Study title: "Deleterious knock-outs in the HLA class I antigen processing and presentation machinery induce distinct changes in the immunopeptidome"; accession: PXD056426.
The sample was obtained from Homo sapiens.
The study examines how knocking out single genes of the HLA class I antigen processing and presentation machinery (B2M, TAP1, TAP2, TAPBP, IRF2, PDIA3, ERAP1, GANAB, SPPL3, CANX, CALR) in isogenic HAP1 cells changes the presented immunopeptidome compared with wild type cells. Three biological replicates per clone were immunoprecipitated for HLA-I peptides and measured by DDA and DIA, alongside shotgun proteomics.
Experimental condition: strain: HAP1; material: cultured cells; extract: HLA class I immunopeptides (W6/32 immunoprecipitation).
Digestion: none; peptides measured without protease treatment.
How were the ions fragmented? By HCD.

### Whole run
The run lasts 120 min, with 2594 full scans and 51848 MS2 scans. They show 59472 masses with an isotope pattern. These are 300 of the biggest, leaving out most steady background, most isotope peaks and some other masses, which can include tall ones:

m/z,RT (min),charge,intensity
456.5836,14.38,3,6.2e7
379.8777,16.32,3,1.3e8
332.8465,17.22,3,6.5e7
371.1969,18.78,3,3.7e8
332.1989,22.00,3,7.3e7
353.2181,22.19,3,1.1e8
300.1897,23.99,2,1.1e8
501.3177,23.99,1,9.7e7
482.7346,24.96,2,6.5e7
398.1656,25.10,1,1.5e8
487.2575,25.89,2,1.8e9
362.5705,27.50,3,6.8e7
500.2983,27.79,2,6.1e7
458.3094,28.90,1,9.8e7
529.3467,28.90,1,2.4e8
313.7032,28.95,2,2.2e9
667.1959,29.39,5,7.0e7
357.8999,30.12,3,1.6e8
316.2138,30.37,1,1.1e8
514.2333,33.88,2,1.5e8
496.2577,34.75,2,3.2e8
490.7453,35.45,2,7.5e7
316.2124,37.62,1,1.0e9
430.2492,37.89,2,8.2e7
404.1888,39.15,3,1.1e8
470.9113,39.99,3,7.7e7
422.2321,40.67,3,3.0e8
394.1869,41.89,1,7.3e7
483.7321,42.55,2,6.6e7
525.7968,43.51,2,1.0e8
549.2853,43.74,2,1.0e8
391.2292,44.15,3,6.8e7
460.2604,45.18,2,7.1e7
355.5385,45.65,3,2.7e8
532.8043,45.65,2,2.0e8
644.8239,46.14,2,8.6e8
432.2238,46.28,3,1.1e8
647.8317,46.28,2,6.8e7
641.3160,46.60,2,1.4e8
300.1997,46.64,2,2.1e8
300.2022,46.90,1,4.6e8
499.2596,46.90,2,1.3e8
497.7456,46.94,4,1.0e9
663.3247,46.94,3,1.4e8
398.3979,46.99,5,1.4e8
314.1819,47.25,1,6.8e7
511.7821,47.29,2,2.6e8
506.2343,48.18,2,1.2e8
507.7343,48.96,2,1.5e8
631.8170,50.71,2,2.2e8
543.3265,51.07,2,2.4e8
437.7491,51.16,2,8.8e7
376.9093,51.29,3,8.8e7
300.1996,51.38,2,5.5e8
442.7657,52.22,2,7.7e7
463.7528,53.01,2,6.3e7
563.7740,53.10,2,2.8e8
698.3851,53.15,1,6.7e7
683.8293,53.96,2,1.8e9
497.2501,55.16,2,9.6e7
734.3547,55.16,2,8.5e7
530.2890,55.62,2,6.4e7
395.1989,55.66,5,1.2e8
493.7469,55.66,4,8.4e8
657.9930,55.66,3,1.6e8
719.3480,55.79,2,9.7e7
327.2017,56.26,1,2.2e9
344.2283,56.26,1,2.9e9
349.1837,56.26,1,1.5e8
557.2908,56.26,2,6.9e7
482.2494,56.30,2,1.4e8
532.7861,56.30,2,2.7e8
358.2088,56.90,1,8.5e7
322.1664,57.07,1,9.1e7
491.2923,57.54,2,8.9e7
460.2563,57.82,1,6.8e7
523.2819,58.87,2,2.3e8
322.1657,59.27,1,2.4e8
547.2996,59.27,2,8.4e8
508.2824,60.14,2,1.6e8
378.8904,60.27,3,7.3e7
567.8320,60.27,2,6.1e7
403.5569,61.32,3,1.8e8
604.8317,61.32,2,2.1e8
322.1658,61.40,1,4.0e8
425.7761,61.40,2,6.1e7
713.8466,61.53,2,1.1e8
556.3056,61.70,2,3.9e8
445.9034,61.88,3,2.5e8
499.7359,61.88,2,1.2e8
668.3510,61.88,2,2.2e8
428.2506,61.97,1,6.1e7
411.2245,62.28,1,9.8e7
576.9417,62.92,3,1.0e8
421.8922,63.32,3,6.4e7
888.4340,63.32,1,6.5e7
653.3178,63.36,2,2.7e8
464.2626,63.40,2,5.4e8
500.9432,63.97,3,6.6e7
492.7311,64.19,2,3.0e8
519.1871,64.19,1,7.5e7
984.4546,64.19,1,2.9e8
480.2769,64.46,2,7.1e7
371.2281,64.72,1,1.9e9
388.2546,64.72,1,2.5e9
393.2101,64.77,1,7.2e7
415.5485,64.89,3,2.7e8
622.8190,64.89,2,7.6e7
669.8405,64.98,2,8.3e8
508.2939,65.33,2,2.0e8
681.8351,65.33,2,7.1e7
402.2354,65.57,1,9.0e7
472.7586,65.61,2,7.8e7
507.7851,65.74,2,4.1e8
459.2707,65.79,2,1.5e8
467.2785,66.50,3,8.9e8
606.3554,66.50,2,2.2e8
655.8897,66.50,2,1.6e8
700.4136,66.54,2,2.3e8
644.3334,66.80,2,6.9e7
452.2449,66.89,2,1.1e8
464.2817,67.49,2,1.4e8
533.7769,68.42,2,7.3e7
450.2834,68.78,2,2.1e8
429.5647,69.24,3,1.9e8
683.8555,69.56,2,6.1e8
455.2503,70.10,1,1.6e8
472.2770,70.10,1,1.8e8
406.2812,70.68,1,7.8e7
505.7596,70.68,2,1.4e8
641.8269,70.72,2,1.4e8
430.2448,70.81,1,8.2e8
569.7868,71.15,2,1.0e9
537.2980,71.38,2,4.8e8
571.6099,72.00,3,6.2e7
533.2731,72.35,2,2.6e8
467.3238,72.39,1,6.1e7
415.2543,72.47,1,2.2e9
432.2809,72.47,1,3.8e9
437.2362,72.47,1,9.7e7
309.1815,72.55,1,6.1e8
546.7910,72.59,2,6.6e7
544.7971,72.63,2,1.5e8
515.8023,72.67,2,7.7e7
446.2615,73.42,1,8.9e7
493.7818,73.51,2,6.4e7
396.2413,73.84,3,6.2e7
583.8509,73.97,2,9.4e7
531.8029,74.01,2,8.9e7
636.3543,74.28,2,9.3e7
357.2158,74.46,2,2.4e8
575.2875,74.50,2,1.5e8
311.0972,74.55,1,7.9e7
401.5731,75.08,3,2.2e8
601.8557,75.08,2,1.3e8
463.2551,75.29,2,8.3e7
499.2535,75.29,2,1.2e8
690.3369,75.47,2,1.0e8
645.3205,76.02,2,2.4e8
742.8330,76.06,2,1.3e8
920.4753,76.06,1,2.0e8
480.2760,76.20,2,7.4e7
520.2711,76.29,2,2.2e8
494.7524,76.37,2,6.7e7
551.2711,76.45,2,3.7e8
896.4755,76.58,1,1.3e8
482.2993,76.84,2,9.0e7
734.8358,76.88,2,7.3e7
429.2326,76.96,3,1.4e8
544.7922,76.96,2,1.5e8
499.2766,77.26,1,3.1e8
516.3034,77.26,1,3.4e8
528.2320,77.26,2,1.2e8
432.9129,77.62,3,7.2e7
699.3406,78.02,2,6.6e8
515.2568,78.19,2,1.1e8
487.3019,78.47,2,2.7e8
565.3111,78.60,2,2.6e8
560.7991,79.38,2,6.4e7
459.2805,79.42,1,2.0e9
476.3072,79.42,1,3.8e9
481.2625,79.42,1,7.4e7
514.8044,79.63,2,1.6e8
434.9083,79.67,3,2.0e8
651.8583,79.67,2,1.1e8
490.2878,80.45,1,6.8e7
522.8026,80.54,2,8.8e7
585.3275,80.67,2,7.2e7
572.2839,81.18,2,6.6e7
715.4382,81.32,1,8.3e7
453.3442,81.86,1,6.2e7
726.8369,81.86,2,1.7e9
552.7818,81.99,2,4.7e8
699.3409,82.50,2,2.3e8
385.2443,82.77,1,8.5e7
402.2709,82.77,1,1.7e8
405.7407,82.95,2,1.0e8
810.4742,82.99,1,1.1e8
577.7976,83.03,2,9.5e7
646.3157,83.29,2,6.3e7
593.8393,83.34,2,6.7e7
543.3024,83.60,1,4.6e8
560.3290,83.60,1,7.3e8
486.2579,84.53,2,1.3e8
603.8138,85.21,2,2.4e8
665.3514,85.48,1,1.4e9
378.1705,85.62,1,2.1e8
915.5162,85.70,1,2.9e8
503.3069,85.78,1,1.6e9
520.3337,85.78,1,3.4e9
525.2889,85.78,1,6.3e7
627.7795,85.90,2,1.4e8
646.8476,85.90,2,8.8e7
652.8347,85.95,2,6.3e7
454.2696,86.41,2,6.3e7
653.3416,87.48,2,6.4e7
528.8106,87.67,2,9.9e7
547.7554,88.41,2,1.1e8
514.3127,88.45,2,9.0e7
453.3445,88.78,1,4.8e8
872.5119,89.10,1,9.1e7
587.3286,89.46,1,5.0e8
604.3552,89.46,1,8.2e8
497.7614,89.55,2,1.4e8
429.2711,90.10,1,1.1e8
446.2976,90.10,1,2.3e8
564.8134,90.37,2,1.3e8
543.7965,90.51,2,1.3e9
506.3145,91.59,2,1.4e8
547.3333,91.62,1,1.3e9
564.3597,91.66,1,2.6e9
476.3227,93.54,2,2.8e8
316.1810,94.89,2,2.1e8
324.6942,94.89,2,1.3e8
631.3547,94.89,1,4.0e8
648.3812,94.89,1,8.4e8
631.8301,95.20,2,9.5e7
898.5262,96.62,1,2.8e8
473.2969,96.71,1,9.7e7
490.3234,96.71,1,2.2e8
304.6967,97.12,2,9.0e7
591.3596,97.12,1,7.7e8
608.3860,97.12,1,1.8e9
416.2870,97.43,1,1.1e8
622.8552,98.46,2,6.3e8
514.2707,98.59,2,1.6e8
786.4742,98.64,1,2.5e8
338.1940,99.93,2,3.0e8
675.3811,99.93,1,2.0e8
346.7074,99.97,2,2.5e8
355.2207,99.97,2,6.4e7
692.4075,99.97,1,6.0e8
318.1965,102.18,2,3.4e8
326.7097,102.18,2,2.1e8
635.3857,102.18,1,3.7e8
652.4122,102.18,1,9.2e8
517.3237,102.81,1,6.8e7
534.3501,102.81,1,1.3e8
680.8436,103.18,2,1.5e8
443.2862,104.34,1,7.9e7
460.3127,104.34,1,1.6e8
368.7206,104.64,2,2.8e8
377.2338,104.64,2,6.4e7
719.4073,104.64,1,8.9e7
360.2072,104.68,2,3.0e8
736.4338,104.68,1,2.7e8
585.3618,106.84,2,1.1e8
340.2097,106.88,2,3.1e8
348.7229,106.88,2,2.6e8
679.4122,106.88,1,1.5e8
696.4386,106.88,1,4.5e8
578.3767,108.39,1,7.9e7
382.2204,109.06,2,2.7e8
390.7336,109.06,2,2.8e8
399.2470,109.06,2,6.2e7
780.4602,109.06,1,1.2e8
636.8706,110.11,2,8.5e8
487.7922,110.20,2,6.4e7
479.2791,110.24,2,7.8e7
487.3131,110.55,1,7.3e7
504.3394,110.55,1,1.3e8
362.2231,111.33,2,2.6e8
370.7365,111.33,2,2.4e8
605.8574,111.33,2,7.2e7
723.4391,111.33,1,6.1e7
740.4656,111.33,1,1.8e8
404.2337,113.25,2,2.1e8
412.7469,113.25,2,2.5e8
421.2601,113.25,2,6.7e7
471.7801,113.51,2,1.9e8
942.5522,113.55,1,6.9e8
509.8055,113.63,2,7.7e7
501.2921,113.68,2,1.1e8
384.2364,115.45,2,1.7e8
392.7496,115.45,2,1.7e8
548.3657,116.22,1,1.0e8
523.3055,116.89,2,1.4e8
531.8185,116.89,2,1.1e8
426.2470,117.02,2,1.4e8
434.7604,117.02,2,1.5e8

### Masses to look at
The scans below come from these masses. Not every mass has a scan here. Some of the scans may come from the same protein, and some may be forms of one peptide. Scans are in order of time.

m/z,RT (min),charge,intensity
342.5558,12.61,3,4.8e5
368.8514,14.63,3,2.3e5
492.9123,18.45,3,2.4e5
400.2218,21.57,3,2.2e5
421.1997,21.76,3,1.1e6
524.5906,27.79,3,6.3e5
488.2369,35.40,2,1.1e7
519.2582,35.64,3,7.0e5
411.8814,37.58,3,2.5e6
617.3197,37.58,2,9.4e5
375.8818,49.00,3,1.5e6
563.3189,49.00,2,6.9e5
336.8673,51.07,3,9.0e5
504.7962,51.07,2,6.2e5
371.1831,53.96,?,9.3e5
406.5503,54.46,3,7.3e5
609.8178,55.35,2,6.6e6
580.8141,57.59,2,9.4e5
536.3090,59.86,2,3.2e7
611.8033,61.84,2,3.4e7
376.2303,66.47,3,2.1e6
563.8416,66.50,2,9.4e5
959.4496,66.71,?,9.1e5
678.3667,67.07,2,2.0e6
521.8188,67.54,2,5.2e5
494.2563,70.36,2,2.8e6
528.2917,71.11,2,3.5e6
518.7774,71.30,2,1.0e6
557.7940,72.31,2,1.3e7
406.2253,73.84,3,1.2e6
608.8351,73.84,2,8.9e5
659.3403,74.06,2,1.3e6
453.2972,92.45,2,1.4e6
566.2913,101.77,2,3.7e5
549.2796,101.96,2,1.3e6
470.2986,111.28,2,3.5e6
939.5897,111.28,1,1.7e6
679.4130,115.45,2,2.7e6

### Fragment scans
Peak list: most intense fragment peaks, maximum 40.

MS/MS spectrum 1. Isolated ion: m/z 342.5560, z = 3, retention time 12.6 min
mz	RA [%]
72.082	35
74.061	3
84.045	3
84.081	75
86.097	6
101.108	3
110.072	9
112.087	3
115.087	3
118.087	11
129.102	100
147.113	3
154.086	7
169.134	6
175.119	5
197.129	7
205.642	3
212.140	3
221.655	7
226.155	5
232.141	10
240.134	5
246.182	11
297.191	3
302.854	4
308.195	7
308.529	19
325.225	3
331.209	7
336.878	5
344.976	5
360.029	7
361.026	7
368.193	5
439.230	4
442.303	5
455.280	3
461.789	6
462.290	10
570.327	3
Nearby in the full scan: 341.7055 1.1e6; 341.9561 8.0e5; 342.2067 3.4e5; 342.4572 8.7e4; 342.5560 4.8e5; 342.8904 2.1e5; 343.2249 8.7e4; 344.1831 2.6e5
Interpretation: KQQAKPVKV 0.90
Interpreted peaks: 118.087 y1; 246.182 y2; 442.303 y4; 221.655 y4++; 240.134 b2-NH3; 368.193 b3-NH3; 439.230 b4-NH3; 101.108 a1; 336.878 prec-NH3+++; 297.191 internal AKP; 325.225 internal KPV; 72.082 immonium V; 84.045 immonium Q-NH3; 84.081 immonium K-NH3

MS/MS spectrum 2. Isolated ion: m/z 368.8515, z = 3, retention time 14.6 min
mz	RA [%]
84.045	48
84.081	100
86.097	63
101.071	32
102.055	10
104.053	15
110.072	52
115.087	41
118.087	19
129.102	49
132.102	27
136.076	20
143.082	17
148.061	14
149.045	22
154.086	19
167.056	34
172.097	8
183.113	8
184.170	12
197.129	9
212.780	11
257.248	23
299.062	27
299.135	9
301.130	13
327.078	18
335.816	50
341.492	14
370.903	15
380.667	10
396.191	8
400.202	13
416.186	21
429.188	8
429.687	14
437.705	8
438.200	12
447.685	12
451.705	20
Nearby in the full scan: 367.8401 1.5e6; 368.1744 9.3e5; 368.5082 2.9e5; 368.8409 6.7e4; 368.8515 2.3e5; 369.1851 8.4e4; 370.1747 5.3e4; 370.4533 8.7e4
Interpretation: AAYHGHHQAL 0.90
Interpreted peaks: 132.102 y1; 400.202 y7++; 143.082 b2; 451.705 b8++; 115.087 a2; 429.188 internal AYHG; 84.045 immonium Q-NH3; 86.097 immonium L/I; 101.071 immonium Q; 110.072 immonium H; 136.076 immonium Y

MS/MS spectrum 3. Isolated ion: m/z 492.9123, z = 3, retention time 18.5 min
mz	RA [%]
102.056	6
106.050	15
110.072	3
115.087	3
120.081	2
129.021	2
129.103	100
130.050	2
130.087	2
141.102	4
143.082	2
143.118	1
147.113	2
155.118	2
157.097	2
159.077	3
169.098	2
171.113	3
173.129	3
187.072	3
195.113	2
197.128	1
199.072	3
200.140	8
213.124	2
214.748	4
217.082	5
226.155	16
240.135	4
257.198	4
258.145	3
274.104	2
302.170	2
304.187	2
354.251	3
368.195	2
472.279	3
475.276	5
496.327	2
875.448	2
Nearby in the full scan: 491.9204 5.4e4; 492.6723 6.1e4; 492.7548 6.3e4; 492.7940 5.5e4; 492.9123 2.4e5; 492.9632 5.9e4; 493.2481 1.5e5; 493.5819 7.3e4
Interpretation: KETIEQEKQAGES 0.90
Interpreted peaks: 106.050 y1; 258.145 b2; 472.279 b4; 217.082 y2-H2O; 274.104 y3-H2O; 240.135 b2-H2O; 102.056 immonium E

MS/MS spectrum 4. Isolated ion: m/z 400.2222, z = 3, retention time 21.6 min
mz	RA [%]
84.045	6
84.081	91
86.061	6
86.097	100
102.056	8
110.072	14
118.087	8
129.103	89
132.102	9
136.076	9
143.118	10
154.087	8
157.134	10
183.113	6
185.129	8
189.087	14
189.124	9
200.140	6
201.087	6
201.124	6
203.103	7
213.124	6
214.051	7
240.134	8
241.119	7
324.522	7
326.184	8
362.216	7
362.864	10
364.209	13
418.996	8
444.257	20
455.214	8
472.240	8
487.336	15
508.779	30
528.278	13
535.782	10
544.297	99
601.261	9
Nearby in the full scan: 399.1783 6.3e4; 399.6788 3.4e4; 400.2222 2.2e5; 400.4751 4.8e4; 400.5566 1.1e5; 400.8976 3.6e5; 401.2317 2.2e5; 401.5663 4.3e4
Interpretation: KEVDAKTTHGI 0.99
Interpreted peaks: 132.102 y1; 189.124 y2; 326.184 y3; 528.278 y5; 364.209 y7++; 535.782 y10++; 472.240 b4; 240.134 b2-H2O; 241.119 b2-NH3; 455.214 b4-NH3; 84.045 immonium E-H2O; 84.081 immonium K-NH3; 86.097 immonium L/I; 102.056 immonium E; 110.072 immonium H

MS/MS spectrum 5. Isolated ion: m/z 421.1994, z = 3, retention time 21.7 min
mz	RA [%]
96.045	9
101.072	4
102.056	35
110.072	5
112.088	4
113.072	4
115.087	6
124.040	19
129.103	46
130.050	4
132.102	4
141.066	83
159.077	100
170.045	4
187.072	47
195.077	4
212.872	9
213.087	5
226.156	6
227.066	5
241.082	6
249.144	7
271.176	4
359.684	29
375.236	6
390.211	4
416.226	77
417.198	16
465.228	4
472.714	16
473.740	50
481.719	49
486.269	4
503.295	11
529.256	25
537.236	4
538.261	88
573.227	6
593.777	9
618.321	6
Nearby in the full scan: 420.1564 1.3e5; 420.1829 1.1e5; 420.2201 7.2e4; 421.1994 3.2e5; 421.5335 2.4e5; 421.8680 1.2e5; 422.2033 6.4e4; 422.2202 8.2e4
Interpretation: GEEDGRDQSRL 0.99
Interpreted peaks: 132.102 y1; 375.236 y3; 503.295 y4; 618.321 y5; 416.226 y7++; 473.740 y8++; 538.261 y9++; 187.072 b2; 271.176 y2-NH3; 486.269 y4-NH3; 465.228 y8-NH3++; 529.256 y9-H2O++; 593.777 y10-H2O++; 159.077 a2; 101.072 immonium Q; 102.056 immonium E; 112.088 immonium R-NH3

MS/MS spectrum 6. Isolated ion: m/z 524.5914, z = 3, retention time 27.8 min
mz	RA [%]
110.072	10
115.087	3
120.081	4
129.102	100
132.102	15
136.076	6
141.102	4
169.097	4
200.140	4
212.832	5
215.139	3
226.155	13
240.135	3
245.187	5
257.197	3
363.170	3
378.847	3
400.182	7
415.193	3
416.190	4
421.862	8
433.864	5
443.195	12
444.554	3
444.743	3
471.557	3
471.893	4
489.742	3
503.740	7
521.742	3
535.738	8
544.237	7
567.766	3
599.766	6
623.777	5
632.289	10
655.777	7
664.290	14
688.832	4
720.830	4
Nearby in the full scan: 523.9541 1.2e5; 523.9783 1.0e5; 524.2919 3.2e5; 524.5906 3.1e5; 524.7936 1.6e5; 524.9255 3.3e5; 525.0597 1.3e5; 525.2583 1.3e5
Interpretation: REEEM(ox)KNHQEIL 0.99
Interpreted peaks: 132.102 y1; 245.187 y2; 415.193 b3; 544.237 b4; 535.738 b8++; 599.766 b9++; 664.290 b10++; 720.830 b11++; 655.777 b10-NH3++; 110.072 immonium H

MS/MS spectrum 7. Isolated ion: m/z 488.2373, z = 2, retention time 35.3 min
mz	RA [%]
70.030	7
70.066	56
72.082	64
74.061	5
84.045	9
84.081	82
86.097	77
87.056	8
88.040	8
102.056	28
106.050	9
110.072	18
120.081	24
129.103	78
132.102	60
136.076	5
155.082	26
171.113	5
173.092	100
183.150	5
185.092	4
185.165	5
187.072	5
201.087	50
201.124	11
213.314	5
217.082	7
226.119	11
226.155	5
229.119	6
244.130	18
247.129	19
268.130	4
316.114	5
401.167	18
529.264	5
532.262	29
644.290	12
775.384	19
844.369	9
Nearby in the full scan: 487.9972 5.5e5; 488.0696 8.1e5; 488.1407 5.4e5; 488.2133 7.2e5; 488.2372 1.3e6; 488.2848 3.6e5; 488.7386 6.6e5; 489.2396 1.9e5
Interpretation: AEDKPSTDL 0.99
Interpreted peaks: 132.102 y1; 247.129 y2; 532.262 y5; 775.384 y7; 201.087 b2; 316.114 b3; 844.369 b8; 229.119 y2-H2O; 173.092 a2; 185.092 internal PS; 217.082 internal TD; 226.155 internal KP; 244.130 internal DK; 401.167 internal PSTD; 70.066 immonium P; 74.061 immonium T; 84.045 immonium E-H2O; 84.081 immonium K-NH3; 86.097 immonium L/I; 88.040 immonium D; 102.056 immonium E

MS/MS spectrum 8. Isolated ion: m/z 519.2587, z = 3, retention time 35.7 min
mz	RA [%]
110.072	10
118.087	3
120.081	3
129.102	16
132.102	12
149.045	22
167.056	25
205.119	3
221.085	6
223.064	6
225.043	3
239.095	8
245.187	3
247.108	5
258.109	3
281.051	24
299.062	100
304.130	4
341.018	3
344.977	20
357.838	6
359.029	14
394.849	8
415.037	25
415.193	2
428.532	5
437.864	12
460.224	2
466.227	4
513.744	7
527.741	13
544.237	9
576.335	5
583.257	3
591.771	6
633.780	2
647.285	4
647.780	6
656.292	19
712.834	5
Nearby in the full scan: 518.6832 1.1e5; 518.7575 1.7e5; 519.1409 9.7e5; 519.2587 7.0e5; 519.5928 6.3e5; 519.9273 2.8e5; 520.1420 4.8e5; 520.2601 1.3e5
Compared with scan 6, this peptide measures about 16.00 Da lighter. The peaks in common include that scan's b3, b4, y1 and y2. Moved by the same mass, divided by the ion's charge: that scan's b8++ to 527.741, b9++ to 591.771, b10++ to 656.292, b11++ to 712.834.
Interpretation: REEEMKNHQEIL 0.99
Interpreted peaks: 132.102 y1; 245.187 y2; 415.193 b3; 544.237 b4; 527.741 b8++; 591.771 b9++; 656.292 b10++; 712.834 b11++; 583.257 b9-NH3++; 647.285 b10-H2O++; 647.780 b10-NH3++; 110.072 immonium H

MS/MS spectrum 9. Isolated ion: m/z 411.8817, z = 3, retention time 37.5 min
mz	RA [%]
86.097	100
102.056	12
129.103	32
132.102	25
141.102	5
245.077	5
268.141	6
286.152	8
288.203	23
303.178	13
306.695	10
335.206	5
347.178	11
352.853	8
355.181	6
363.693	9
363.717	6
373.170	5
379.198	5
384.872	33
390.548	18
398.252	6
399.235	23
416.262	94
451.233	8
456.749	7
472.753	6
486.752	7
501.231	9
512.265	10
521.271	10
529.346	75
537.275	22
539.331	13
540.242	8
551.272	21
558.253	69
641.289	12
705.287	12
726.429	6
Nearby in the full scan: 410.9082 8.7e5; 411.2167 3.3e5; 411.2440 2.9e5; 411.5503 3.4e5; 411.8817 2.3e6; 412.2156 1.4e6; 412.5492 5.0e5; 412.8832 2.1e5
Interpretation: KEDAGGM(ox)IQRL 0.99
Interpreted peaks: 132.102 y1; 288.203 y2; 416.262 y3; 529.346 y4; 373.170 b3; 501.231 b5; 558.253 b6; 705.287 b7; 398.252 y3-H2O; 399.235 y3-NH3; 726.429 y7-CH4SO; 540.242 b6-H2O; 641.289 b7-CH4SO; 390.548 prec-CH4SO+++; 245.077 internal ED; 86.097 immonium L/I; 102.056 immonium E

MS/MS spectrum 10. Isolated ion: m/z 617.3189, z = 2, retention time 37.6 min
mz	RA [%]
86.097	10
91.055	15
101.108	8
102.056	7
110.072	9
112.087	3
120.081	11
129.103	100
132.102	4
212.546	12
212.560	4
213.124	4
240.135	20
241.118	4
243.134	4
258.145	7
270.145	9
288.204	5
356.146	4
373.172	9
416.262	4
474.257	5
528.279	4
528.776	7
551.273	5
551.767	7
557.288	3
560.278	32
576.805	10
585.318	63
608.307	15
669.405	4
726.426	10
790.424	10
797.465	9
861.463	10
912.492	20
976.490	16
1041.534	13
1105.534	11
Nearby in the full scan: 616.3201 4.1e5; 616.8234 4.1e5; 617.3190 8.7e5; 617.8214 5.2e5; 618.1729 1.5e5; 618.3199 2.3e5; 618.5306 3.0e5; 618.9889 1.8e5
Same neutral mass as scan 9, in a different charge state and at about the same time. Recurring here: scan 9's b3, y1, y2 and y3.
Interpretation: KEDAGGM(ox)IQRL 0.99
Interpreted peaks: 132.102 y1; 288.204 y2; 416.262 y3; 790.424 y7; 861.463 y8; 976.490 y9; 1105.534 y10; 258.145 b2; 373.172 b3; 551.767 b10++; 669.405 y6-CH4SO; 726.426 y7-CH4SO; 797.465 y8-CH4SO; 912.492 y9-CH4SO; 1041.534 y10-CH4SO; 240.135 b2-H2O; 241.118 b2-NH3; 356.146 b3-NH3; 101.108 a1; 585.318 prec-CH4SO++; 608.307 prec-H2O++; 86.097 immonium L/I; 102.056 immonium E; 112.087 immonium R-NH3

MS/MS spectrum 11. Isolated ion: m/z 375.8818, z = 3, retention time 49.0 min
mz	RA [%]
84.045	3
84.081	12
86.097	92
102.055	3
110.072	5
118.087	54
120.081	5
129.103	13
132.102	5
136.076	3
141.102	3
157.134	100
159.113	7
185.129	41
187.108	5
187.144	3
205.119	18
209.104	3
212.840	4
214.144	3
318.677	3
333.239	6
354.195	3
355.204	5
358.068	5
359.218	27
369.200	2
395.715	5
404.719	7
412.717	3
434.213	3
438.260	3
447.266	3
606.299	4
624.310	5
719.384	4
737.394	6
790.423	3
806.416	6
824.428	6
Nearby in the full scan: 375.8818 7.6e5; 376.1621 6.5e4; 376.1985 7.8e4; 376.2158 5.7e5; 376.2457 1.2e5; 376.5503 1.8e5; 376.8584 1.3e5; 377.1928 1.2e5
Interpretation: ALADKHATLSV 0.99
Interpreted peaks: 118.087 y1; 205.119 y2; 185.129 b2; 318.677 b6++; 354.195 b7++; 404.719 b8++; 187.108 y2-H2O; 790.423 b8-H2O; 395.715 b8-H2O++; 157.134 a2; 209.104 internal HA; 84.081 immonium K-NH3; 86.097 immonium L/I; 110.072 immonium H

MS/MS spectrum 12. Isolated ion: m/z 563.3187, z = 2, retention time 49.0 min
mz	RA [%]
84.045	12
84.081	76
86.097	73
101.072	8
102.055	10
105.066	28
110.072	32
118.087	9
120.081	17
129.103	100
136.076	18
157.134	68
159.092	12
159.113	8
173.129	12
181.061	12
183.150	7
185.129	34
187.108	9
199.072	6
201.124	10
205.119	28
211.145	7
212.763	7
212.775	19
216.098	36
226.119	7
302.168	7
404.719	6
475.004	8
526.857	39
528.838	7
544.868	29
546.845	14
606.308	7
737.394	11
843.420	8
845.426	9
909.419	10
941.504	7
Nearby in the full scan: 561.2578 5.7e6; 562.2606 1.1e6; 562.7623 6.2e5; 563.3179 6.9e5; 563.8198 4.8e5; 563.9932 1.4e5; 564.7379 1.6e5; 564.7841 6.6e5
The same neutral mass as scan 11, in a different charge state and at about the same time. Recurring here: that scan's b2, b8++, y1 and y2.
Interpretation: ALADKHATLSV 0.90
Interpreted peaks: 118.087 y1; 205.119 y2; 941.504 y9; 185.129 b2; 404.719 b8++; 187.108 y2-H2O; 157.134 a2; 84.081 immonium K-NH3; 86.097 immonium L/I; 110.072 immonium H

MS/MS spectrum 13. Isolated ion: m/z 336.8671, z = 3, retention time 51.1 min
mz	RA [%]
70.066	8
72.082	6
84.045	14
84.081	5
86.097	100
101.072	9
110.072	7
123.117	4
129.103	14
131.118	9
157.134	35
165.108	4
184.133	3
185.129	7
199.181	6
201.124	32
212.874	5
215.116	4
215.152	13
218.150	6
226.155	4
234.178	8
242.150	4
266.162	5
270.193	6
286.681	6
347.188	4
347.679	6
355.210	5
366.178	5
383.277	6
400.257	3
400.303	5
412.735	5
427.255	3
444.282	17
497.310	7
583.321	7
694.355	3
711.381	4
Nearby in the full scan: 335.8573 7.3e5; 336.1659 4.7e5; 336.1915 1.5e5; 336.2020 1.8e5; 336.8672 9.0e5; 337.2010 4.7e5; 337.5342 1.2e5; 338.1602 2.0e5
Interpretation: ALLQDLHKA 0.99
Interpreted peaks: 218.150 y2; 355.210 y3; 583.321 y5; 711.381 y6; 412.735 y7++; 185.129 b2; 201.124 y2-NH3; 694.355 y6-NH3; 347.188 y6-H2O++; 347.679 y6-NH3++; 157.134 a2; 242.150 internal LQ; 266.162 internal HK; 366.178 internal DLH; 84.045 immonium Q-NH3; 84.081 immonium K-NH3; 86.097 immonium L/I; 101.072 immonium Q; 110.072 immonium H

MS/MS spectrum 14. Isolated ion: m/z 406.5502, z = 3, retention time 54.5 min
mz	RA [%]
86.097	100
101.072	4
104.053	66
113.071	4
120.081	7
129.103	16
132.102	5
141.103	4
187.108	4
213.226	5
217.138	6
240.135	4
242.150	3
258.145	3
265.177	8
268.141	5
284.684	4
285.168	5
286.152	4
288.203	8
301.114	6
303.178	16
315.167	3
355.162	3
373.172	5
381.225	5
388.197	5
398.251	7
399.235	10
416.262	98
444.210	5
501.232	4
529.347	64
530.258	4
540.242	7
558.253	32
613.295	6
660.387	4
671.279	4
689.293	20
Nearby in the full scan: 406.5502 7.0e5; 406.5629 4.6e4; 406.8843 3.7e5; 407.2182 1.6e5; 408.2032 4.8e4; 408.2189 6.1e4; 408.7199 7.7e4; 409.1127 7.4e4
Against scan 10, the neutral mass is about 15.99 Da lighter. Recurring here: scan 10's b2, b3, y1, y2 and y3.
Interpretation: KEDAGGMIQRL 0.99
Interpreted peaks: 132.102 y1; 288.203 y2; 416.262 y3; 529.347 y4; 265.177 y4++; 660.387 y5; 258.145 b2; 373.172 b3; 444.210 b4; 501.232 b5; 558.253 b6; 689.293 b7; 398.251 y3-H2O; 399.235 y3-NH3; 240.135 b2-H2O; 355.162 b3-H2O; 540.242 b6-H2O; 671.279 b7-H2O; 530.258 a6; 242.150 internal IQ; 285.168 internal QR; 301.114 internal DAGG; 86.097 immonium L/I; 101.072 immonium Q; 104.053 immonium M

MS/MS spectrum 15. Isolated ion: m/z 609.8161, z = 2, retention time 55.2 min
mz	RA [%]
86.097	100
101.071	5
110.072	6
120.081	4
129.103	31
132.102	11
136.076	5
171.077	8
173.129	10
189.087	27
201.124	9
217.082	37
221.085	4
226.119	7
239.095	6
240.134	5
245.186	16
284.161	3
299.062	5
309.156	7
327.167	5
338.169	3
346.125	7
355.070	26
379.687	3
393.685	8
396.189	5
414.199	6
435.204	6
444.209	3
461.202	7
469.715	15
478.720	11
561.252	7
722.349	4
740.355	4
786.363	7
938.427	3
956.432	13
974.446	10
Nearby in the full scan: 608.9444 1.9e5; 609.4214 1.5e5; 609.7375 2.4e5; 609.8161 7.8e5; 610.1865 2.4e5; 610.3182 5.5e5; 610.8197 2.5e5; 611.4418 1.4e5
Interpretation: SEEKSPQTSIL 0.99
Interpreted peaks: 132.102 y1; 245.186 y2; 217.082 b2; 346.125 b3; 561.252 b5; 786.363 b7; 393.685 b7++; 444.209 b8++; 974.446 b9; 435.204 b8-H2O++; 956.432 b9-H2O; 478.720 b9-H2O++; 189.087 a2; 173.129 internal SI-CO; 201.124 internal SI; 226.119 internal PQ; 309.156 internal PQT-H2O; 327.167 internal PQT; 414.199 internal SPQT; 86.097 immonium L/I; 101.071 immonium Q

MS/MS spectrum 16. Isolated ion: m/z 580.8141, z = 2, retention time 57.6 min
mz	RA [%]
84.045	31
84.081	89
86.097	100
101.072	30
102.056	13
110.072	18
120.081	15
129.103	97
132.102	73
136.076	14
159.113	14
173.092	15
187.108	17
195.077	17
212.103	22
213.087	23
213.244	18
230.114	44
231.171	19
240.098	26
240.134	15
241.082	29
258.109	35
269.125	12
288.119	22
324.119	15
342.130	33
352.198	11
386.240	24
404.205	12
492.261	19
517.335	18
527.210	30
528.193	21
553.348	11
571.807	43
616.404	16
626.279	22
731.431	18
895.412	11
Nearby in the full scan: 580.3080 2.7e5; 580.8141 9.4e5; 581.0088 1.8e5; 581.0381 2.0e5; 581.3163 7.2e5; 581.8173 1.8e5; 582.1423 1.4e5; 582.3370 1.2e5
Interpretation: QETADVKASVL 0.99
Interpreted peaks: 132.102 y1; 231.171 y2; 517.335 y5; 616.404 y6; 731.431 y7; 258.109 b2; 240.098 b2-H2O; 241.082 b2-NH3; 342.130 b3-NH3; 527.210 b5-H2O; 528.193 b5-NH3; 626.279 b6-H2O; 101.072 a1; 230.114 a2; 571.807 prec-H2O++; 159.113 internal SV-CO; 173.092 internal TA; 187.108 internal SV; 288.119 internal TAD; 386.240 internal VKAS; 84.045 immonium E-H2O; 84.081 immonium K-NH3; 86.097 immonium L/I; 102.056 immonium E

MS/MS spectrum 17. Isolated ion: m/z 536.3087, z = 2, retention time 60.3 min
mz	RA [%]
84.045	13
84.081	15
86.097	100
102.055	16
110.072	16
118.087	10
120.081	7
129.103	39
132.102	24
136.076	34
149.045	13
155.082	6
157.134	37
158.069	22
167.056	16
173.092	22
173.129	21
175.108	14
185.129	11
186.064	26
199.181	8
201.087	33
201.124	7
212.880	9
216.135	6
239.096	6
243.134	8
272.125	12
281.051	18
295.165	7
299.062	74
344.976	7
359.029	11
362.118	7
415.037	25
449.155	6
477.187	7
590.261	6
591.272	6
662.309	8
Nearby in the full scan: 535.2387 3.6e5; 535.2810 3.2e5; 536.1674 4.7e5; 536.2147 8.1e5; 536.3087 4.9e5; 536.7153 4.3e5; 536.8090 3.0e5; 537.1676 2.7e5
Interpretation: AEAVLQEKAL 0.45; else other 0.55
Interpreted peaks: 132.102 y1; 201.087 b2; 272.125 b3; 185.129 y2-H2O; 173.092 a2; 84.045 immonium E-H2O; 84.081 immonium K-NH3; 86.097 immonium L/I; 102.055 immonium E

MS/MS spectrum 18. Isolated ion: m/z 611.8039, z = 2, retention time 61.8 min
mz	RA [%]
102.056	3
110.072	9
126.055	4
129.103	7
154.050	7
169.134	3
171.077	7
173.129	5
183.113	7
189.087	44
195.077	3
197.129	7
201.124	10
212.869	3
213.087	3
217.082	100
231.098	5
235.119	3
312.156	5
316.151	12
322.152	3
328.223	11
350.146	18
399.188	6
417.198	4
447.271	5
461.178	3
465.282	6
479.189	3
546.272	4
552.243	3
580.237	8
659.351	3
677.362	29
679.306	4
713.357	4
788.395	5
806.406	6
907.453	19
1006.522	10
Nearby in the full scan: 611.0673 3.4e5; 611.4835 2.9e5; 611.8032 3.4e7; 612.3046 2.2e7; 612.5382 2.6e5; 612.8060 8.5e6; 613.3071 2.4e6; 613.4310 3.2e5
Interpretation: SEVTEPDHPVL 0.99
Interpreted peaks: 328.223 y3; 465.282 y4; 677.362 y6; 806.406 y7; 907.453 y8; 1006.522 y9; 217.082 b2; 316.151 b3; 417.198 b4; 447.271 y4-H2O; 659.351 y6-H2O; 788.395 y7-H2O; 399.188 b4-H2O; 189.087 a2; 169.134 internal PV-CO; 173.129 internal VT-CO; 183.113 internal VT-H2O; 197.129 internal PV; 201.124 internal VT; 213.087 internal PD; 231.098 internal TE; 235.119 internal HP; 350.146 internal PDH; 479.189 internal EPDH; 546.272 internal PDHPV; 102.056 immonium E; 110.072 immonium H

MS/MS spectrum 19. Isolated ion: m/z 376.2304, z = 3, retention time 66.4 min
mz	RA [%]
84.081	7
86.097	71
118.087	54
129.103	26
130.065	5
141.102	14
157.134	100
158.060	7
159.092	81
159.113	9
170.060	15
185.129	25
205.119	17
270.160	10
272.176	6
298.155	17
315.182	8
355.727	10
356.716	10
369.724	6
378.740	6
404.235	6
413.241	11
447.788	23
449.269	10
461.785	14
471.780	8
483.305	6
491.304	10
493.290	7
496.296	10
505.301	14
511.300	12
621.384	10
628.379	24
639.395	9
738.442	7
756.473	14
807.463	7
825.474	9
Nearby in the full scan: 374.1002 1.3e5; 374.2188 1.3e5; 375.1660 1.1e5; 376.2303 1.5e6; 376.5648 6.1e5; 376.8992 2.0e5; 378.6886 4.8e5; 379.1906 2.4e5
Interpretation: ALWKGRPLSV 0.95
Interpreted peaks: 118.087 y1; 205.119 y2; 628.379 y6; 756.473 y7; 378.740 y7++; 471.780 y8++; 185.129 b2; 356.716 b6++; 461.785 b8++; 505.301 b9++; 496.296 b9-H2O++; 157.134 a2; 315.182 internal WK; 84.081 immonium K-NH3; 86.097 immonium L/I; 159.092 immonium W

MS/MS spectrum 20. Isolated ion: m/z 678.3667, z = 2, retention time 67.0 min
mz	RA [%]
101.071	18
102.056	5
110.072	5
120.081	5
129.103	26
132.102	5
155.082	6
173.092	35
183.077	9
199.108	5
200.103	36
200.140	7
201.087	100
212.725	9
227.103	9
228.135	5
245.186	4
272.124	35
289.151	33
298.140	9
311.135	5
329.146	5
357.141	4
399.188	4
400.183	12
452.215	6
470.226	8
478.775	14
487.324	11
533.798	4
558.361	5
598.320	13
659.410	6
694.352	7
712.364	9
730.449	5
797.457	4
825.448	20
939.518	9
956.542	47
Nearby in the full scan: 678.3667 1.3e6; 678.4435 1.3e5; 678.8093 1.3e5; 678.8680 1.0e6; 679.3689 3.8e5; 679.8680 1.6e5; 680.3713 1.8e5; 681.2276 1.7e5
Interpretation: AEAQPEATAKNLL 0.99
Interpreted peaks: 132.102 y1; 245.186 y2; 487.324 y4; 558.361 y5; 659.410 y6; 730.449 y7; 956.542 y9; 478.775 y9++; 201.087 b2; 272.124 b3; 400.183 b4; 939.518 y9-NH3; 533.798 y10-H2O++; 183.077 b2-H2O; 173.092 a2; 199.108 internal PE-CO; 200.103 internal AQ; 200.140 internal AK; 227.103 internal PE; 228.135 internal NL; 298.140 internal PEA; 311.135 internal EAQ-H2O; 329.146 internal EAQ; 399.188 internal PEAT; 470.226 internal PEATA; 598.320 internal PEATAK; 101.071 immonium Q; 102.056 immonium E

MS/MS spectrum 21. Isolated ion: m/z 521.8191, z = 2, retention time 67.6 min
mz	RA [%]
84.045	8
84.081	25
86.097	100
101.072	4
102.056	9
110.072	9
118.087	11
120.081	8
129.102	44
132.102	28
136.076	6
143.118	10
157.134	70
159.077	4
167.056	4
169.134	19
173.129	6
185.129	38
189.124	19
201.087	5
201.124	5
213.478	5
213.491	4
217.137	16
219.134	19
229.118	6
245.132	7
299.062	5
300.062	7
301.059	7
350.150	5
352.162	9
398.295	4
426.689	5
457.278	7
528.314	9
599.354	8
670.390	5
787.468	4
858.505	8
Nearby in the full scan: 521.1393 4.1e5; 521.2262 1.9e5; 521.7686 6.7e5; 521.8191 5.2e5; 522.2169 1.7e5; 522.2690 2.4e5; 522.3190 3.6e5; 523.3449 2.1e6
Interpretation: ALASGKIAAAGL 0.90
Interpreted peaks: 132.102 y1; 189.124 y2; 787.468 y9; 858.505 y10; 185.129 b2; 528.314 b6; 157.134 a2; 159.077 internal AS; 84.081 immonium K-NH3; 86.097 immonium L/I

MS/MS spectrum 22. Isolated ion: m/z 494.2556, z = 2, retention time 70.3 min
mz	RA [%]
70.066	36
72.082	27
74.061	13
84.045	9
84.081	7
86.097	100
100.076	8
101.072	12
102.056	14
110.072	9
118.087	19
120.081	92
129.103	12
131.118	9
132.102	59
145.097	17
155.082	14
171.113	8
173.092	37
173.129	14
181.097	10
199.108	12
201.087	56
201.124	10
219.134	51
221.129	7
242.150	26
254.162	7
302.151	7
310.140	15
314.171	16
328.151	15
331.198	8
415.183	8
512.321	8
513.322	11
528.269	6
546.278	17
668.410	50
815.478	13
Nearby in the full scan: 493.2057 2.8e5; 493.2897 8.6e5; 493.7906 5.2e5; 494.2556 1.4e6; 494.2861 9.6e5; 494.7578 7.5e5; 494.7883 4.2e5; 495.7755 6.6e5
Interpretation: AELQPTESL 0.99
Interpreted peaks: 132.102 y1; 219.134 y2; 546.278 y5; 201.087 b2; 314.171 b3; 201.124 y2-H2O; 528.269 y5-H2O; 173.092 a2; 171.113 internal PT-CO; 181.097 internal PT-H2O; 199.108 internal PT; 242.150 internal LQ; 310.140 internal PTE-H2O; 328.151 internal PTE; 415.183 internal PTES; 70.066 immonium P; 74.061 immonium T; 84.045 immonium E-H2O; 86.097 immonium L/I; 101.072 immonium Q; 102.056 immonium E

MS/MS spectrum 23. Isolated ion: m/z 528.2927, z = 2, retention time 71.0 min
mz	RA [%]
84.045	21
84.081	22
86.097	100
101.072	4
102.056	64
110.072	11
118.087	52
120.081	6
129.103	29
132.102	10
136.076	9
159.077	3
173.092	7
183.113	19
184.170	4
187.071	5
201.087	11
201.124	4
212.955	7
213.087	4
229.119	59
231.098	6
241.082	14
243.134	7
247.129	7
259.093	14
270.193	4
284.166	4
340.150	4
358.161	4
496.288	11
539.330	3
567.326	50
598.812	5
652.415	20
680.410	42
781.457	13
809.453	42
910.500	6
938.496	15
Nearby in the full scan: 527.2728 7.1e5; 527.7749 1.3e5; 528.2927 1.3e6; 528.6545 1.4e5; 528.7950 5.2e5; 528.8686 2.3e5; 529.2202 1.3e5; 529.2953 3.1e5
Interpretation: RLPEAIEEV 0.99
Interpreted peaks: 118.087 y1; 247.129 y2; 270.193 b2; 496.288 b4; 567.326 b5; 284.166 b5++; 680.410 b6; 809.453 b7; 938.496 b8; 229.119 y2-H2O; 358.161 y3-H2O; 539.330 a5; 652.415 a6; 781.457 a7; 910.500 a8; 173.092 internal EA-CO; 201.087 internal EA; 231.098 internal EE-CO; 241.082 internal EE-H2O; 243.134 internal IE; 259.093 internal EE; 84.045 immonium E-H2O; 86.097 immonium L/I; 102.056 immonium E

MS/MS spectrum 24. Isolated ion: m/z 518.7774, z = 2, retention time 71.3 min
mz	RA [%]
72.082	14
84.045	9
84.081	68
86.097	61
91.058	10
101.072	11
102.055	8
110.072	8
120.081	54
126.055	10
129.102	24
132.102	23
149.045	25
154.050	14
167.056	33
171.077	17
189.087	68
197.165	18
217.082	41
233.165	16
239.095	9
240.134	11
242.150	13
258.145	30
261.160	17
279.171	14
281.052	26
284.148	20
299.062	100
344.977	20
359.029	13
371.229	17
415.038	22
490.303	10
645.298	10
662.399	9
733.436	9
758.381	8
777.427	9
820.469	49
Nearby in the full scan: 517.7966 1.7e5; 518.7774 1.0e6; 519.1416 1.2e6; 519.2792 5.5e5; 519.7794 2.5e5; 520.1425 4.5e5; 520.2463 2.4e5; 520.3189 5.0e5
Interpretation: SESANRIFL 0.99
Interpreted peaks: 132.102 y1; 279.171 y2; 662.399 y5; 733.436 y6; 820.469 y7; 217.082 b2; 645.298 b6; 758.381 b7; 261.160 y2-H2O; 189.087 a2; 84.045 immonium E-H2O; 86.097 immonium L/I; 102.055 immonium E; 120.081 immonium F

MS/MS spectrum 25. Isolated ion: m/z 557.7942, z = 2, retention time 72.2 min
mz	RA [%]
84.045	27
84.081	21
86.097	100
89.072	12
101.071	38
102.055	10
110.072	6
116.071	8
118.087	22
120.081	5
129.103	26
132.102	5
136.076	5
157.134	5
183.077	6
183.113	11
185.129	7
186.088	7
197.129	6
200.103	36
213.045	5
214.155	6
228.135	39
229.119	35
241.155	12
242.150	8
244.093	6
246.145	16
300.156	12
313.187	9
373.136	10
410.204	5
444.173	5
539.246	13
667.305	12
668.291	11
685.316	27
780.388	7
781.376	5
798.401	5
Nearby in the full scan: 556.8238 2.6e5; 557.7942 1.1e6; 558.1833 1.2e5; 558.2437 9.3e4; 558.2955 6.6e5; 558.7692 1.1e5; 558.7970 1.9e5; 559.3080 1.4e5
Interpretation: QLANEEIAQV 0.99
Interpreted peaks: 118.087 y1; 246.145 y2; 242.150 b2; 313.187 b3; 685.316 b6; 798.401 b7; 228.135 y2-H2O; 229.119 y2-NH3; 300.156 y3-NH3; 410.204 b4-NH3; 539.246 b5-NH3; 667.305 b6-H2O; 668.291 b6-NH3; 780.388 b7-H2O; 781.376 b7-NH3; 101.071 a1; 214.155 a2; 157.134 internal LA-CO; 185.129 internal LA; 186.088 internal AN; 200.103 internal AQ; 244.093 internal NE; 373.136 internal NEE; 444.173 internal ANEE; 84.045 immonium E-H2O; 86.097 immonium L/I; 102.055 immonium E

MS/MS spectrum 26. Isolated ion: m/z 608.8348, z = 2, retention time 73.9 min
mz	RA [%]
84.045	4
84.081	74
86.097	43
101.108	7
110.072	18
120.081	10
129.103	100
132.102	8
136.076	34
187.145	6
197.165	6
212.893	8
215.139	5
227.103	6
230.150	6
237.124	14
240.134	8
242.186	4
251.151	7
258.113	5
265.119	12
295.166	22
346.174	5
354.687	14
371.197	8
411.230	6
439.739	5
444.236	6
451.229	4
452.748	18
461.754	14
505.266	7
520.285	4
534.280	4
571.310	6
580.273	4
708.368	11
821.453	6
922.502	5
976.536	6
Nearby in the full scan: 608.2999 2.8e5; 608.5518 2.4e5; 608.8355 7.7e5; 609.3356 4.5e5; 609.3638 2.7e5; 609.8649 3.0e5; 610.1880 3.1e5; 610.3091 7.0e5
Interpretation: KEAELHLTYL 0.99
Interpreted peaks: 132.102 y1; 295.166 y2; 571.310 b5; 708.368 b6; 354.687 b6++; 821.453 b7; 411.230 b7++; 922.502 b8; 461.754 b8++; 240.134 b2-H2O; 346.174 b6-NH3++; 452.748 b8-H2O++; 534.280 b9-H2O++; 101.108 a1; 230.150 a2; 187.145 internal LT-CO; 215.139 internal LT; 237.124 internal TY-CO; 251.151 internal LH; 265.119 internal TY; 451.229 internal AELH; 84.045 immonium E-H2O; 84.081 immonium K-NH3; 86.097 immonium L/I; 110.072 immonium H; 136.076 immonium Y

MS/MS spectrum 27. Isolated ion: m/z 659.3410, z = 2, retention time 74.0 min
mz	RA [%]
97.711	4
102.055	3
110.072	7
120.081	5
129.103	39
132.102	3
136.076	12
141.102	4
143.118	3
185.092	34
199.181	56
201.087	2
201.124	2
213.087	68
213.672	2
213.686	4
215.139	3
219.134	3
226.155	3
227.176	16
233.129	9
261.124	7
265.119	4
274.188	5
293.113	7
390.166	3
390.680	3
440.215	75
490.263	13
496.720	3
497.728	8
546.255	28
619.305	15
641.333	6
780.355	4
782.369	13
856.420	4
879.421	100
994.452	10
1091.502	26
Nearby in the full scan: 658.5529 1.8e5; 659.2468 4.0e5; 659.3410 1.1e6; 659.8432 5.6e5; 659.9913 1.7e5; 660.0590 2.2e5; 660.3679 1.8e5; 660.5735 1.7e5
Interpretation: LLPDPYESERV 0.99
Interpreted peaks: 274.188 y2; 490.263 y4; 619.305 y5; 782.369 y6; 879.421 y7; 440.215 y7++; 994.452 y8; 497.728 y8++; 1091.502 y9; 546.255 y9++; 227.176 b2; 199.181 a2; 185.092 internal PD-CO; 213.087 internal PD; 233.129 internal PY-CO; 261.124 internal PY; 265.119 internal YE-CO; 293.113 internal YE; 390.166 internal PYE; 102.055 immonium E; 136.076 immonium Y

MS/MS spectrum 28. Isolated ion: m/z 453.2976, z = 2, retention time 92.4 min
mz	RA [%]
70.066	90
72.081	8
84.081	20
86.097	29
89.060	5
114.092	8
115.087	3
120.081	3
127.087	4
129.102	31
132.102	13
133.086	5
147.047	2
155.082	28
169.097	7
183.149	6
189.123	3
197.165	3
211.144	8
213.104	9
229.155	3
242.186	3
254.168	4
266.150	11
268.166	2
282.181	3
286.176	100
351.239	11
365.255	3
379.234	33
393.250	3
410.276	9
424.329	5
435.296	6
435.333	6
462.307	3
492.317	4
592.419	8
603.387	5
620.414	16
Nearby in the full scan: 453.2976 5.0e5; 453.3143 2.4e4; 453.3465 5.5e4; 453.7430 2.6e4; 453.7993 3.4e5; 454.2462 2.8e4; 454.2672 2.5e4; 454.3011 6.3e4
Interpretation: KLPAPLPGL 0.99
Interpreted peaks: 132.102 y1; 189.123 y2; 286.176 y3; 242.186 b2; 410.276 b4; 254.168 b5++; 620.414 b6; 114.092 y1-H2O; 268.166 y3-H2O; 393.250 b4-NH3; 603.387 b6-NH3; 379.234 b8-NH3++; 592.419 a6; 127.087 internal PG-CO; 155.082 internal PG; 169.097 internal PA; 183.149 internal LP-CO; 211.144 internal LP; 266.150 internal PAP; 282.181 internal LPA; 70.066 immonium P; 84.081 immonium K-NH3; 86.097 immonium L/I

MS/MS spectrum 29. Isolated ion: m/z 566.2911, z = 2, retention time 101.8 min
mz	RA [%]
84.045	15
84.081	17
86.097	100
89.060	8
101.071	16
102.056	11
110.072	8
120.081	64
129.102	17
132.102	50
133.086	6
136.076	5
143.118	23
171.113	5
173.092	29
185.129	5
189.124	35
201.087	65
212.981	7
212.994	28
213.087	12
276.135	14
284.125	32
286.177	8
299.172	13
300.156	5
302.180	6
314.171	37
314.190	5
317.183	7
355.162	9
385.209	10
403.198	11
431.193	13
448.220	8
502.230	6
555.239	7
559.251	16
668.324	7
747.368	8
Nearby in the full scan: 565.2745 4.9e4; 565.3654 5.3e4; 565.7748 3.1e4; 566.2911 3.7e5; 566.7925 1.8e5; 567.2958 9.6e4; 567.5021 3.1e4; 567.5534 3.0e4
Interpretation: AEIAPDAFQGL 0.99
Interpreted peaks: 132.102 y1; 189.124 y2; 317.183 y3; 747.368 y7; 201.087 b2; 314.171 b3; 385.209 b4; 668.324 b7; 171.113 y2-H2O; 299.172 y3-H2O; 300.156 y3-NH3; 173.092 a2; 286.177 a3; 185.129 internal IA; 213.087 internal PD; 276.135 internal FQ; 284.125 internal APD; 355.162 internal APDA; 431.193 internal PDAF; 559.251 internal PDAFQ; 84.045 immonium E-H2O; 86.097 immonium L/I; 101.071 immonium Q; 102.056 immonium E; 120.081 immonium F

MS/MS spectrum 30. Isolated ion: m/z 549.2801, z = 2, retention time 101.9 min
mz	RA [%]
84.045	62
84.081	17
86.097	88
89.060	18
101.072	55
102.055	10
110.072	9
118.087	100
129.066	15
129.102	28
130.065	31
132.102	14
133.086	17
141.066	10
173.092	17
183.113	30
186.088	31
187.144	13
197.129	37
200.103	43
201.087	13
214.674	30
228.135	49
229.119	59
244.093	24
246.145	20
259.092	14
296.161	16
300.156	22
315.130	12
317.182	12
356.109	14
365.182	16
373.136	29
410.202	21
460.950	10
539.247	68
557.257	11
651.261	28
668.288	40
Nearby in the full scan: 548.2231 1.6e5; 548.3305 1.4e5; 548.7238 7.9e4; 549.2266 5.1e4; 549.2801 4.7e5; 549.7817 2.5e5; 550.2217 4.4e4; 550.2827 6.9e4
Against scan 25, this peptide measures about 17.03 Da lighter. Recurring here: that scan's y1 and y2. Shifted by that mass: that scan's b3 to 296.161, b6 to 668.288.
Interpretation: (pyro)-QLANEEIAQV 0.99
Interpreted peaks: 118.087 y1; 246.145 y2; 317.182 y3; 296.161 b3; 410.202 b4; 539.247 b5; 668.288 b6; 228.135 y2-H2O; 229.119 y2-NH3; 300.156 y3-NH3; 651.261 b6-NH3; 84.045 a1; 197.129 a2; 186.088 internal AN; 200.103 internal AQ; 244.093 internal NE; 259.092 internal EE; 315.130 internal ANE; 373.136 internal NEE; 86.097 immonium L/I; 101.072 immonium Q; 102.055 immonium E

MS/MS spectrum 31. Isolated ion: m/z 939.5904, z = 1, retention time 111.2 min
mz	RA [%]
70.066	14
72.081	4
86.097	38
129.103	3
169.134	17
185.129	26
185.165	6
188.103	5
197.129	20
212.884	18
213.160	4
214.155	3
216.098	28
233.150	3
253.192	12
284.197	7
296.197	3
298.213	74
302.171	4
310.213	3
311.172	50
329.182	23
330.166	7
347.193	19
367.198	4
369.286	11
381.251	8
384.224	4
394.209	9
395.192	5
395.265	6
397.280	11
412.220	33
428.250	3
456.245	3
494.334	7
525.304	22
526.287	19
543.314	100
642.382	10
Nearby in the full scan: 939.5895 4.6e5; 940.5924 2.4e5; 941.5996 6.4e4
Interpretation: LAIVPVNTL 0.99
Interpreted peaks: 233.150 y2; 347.193 y3; 543.314 y5; 642.382 y6; 185.129 b2; 298.213 b3; 397.280 b4; 494.334 b5; 329.182 y3-H2O; 428.250 y4-H2O; 525.304 y5-H2O; 526.287 y5-NH3; 369.286 a4; 169.134 internal VP-CO; 185.165 internal IV-CO; 188.103 internal NT-CO; 197.129 internal VP; 213.160 internal IV; 216.098 internal NT; 284.197 internal AIV; 296.197 internal VPV; 310.213 internal IVP; 311.172 internal PVN; 381.251 internal AIVP; 412.220 internal PVNT; 70.066 immonium P; 72.081 immonium V; 86.097 immonium L/I

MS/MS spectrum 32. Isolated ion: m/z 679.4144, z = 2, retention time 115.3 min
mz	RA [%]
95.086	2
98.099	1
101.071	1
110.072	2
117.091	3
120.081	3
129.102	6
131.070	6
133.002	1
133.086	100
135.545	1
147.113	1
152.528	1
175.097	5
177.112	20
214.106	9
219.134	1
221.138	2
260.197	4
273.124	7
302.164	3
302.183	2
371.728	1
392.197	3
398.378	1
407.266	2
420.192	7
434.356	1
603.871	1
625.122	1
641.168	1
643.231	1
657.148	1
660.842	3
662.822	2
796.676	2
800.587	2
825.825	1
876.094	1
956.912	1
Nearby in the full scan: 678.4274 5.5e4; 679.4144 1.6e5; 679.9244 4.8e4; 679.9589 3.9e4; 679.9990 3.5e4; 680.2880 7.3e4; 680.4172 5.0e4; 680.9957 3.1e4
Interpretation: no peptide assigned

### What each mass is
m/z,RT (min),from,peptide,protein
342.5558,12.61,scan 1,KQQAKPVKV,HDGFL2
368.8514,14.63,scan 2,AAYHGHHQAL,ANKRD28
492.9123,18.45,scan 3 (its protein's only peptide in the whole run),KETIEQEKQAGES,TMSB4X (rests on one peptide)
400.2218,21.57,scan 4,KEVDAKTTHGI,TACC3
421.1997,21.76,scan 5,GEEDGRDQSRL,MTA1
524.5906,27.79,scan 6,REEEM(ox)KNHQEIL,RNF214
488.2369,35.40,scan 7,AEDKPSTDL,HDGFL2
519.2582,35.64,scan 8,REEEMKNHQEIL,RNF214
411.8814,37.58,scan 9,KEDAGGM(ox)IQRL,GCN1
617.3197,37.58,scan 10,KEDAGGM(ox)IQRL,GCN1
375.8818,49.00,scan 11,ALADKHATLSV,MTA1
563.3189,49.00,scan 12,ALADKHATLSV,MTA1
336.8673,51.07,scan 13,ALLQDLHKA,CFAP119
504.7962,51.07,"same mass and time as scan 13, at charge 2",ALLQDLHKA,CFAP119
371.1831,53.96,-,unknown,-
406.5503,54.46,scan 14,KEDAGGMIQRL,GCN1
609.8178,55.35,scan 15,SEEKSPQTSIL,RNF214
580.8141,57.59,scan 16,QETADVKASVL,NUP93
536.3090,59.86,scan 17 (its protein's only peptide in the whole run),AEAVLQEKAL (only a guess),"BTRC, if the peptide is right (rests on one peptide)"
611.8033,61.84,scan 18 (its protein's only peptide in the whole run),SEVTEPDHPVL,ZBTB2 (rests on one peptide)
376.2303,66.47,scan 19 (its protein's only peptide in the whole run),ALWKGRPLSV,TRMT2A (rests on one peptide)
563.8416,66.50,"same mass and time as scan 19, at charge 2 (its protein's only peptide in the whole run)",ALWKGRPLSV,TRMT2A (rests on one peptide)
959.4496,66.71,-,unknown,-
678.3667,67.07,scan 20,AEAQPEATAKNLL,GCN1
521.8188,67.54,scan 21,ALASGKIAAAGL,GRHPR
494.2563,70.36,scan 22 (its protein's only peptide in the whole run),AELQPTESL,KANSL2 (rests on one peptide)
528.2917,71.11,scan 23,RLPEAIEEV,GRHPR
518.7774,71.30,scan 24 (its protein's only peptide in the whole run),SESANRIFL,MIGA1 (rests on one peptide)
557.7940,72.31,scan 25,QLANEEIAQV,TACC3
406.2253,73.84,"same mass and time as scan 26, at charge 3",KEAELHLTYL,RNF214
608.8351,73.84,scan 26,KEAELHLTYL,RNF214
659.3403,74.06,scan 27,LLPDPYESERV,SETD7
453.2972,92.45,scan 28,KLPAPLPGL,NUP93
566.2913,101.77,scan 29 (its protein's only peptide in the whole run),AEIAPDAFQGL,SLIT1 (rests on one peptide)
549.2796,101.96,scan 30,(pyro)-QLANEEIAQV,TACC3
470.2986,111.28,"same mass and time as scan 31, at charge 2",LAIVPVNTL,RAD54L2
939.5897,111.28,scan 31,LAIVPVNTL,RAD54L2
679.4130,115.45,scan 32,unknown,-

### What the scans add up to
- Scans 1 and 7: 2 peptides of Hepatoma-derived growth factor-related protein 2 (HDGFL2, Q7Z4V5). These scans cover residues 439-447 and 590-598 of its 671 residues.
- Scans 4, 25 and 30: 2 peptides of Transforming acidic coiled-coil-containing protein 3 (TACC3, Q9Y6A5). These scans cover residues 107-117 and 776-785 of its 838 residues.
- Scans 5, 11 and 12: 2 peptides of Metastasis-associated protein MTA1 (MTA1, Q13330). These scans cover residues 57-67 and 184-194 of its 715 residues.
- Scans 6, 8, 15 and 26: 3 peptides of RING finger protein 214 (RNF214, Q8ND24). These scans cover residues 150-160, 265-276 and 372-381 of its 703 residues.
- Scans 9, 10, 14 and 20: 2 peptides of Stalled ribosome sensor GCN1 (GCN1, Q92616). These scans cover residues 78-90 and 1371-1381 of its 2671 residues.
- Scans 16 and 28: 2 peptides of Nuclear pore complex protein Nup93 (NUP93, Q8N1F7). These scans cover residues 53-63 and 300-308 of its 819 residues.
- Scans 21 and 23: 2 peptides of Glyoxylate reductase/hydroxypyruvate reductase (GRHPR, Q9UBQ7). These scans cover residues 125-133 and 257-268 of its 328 residues.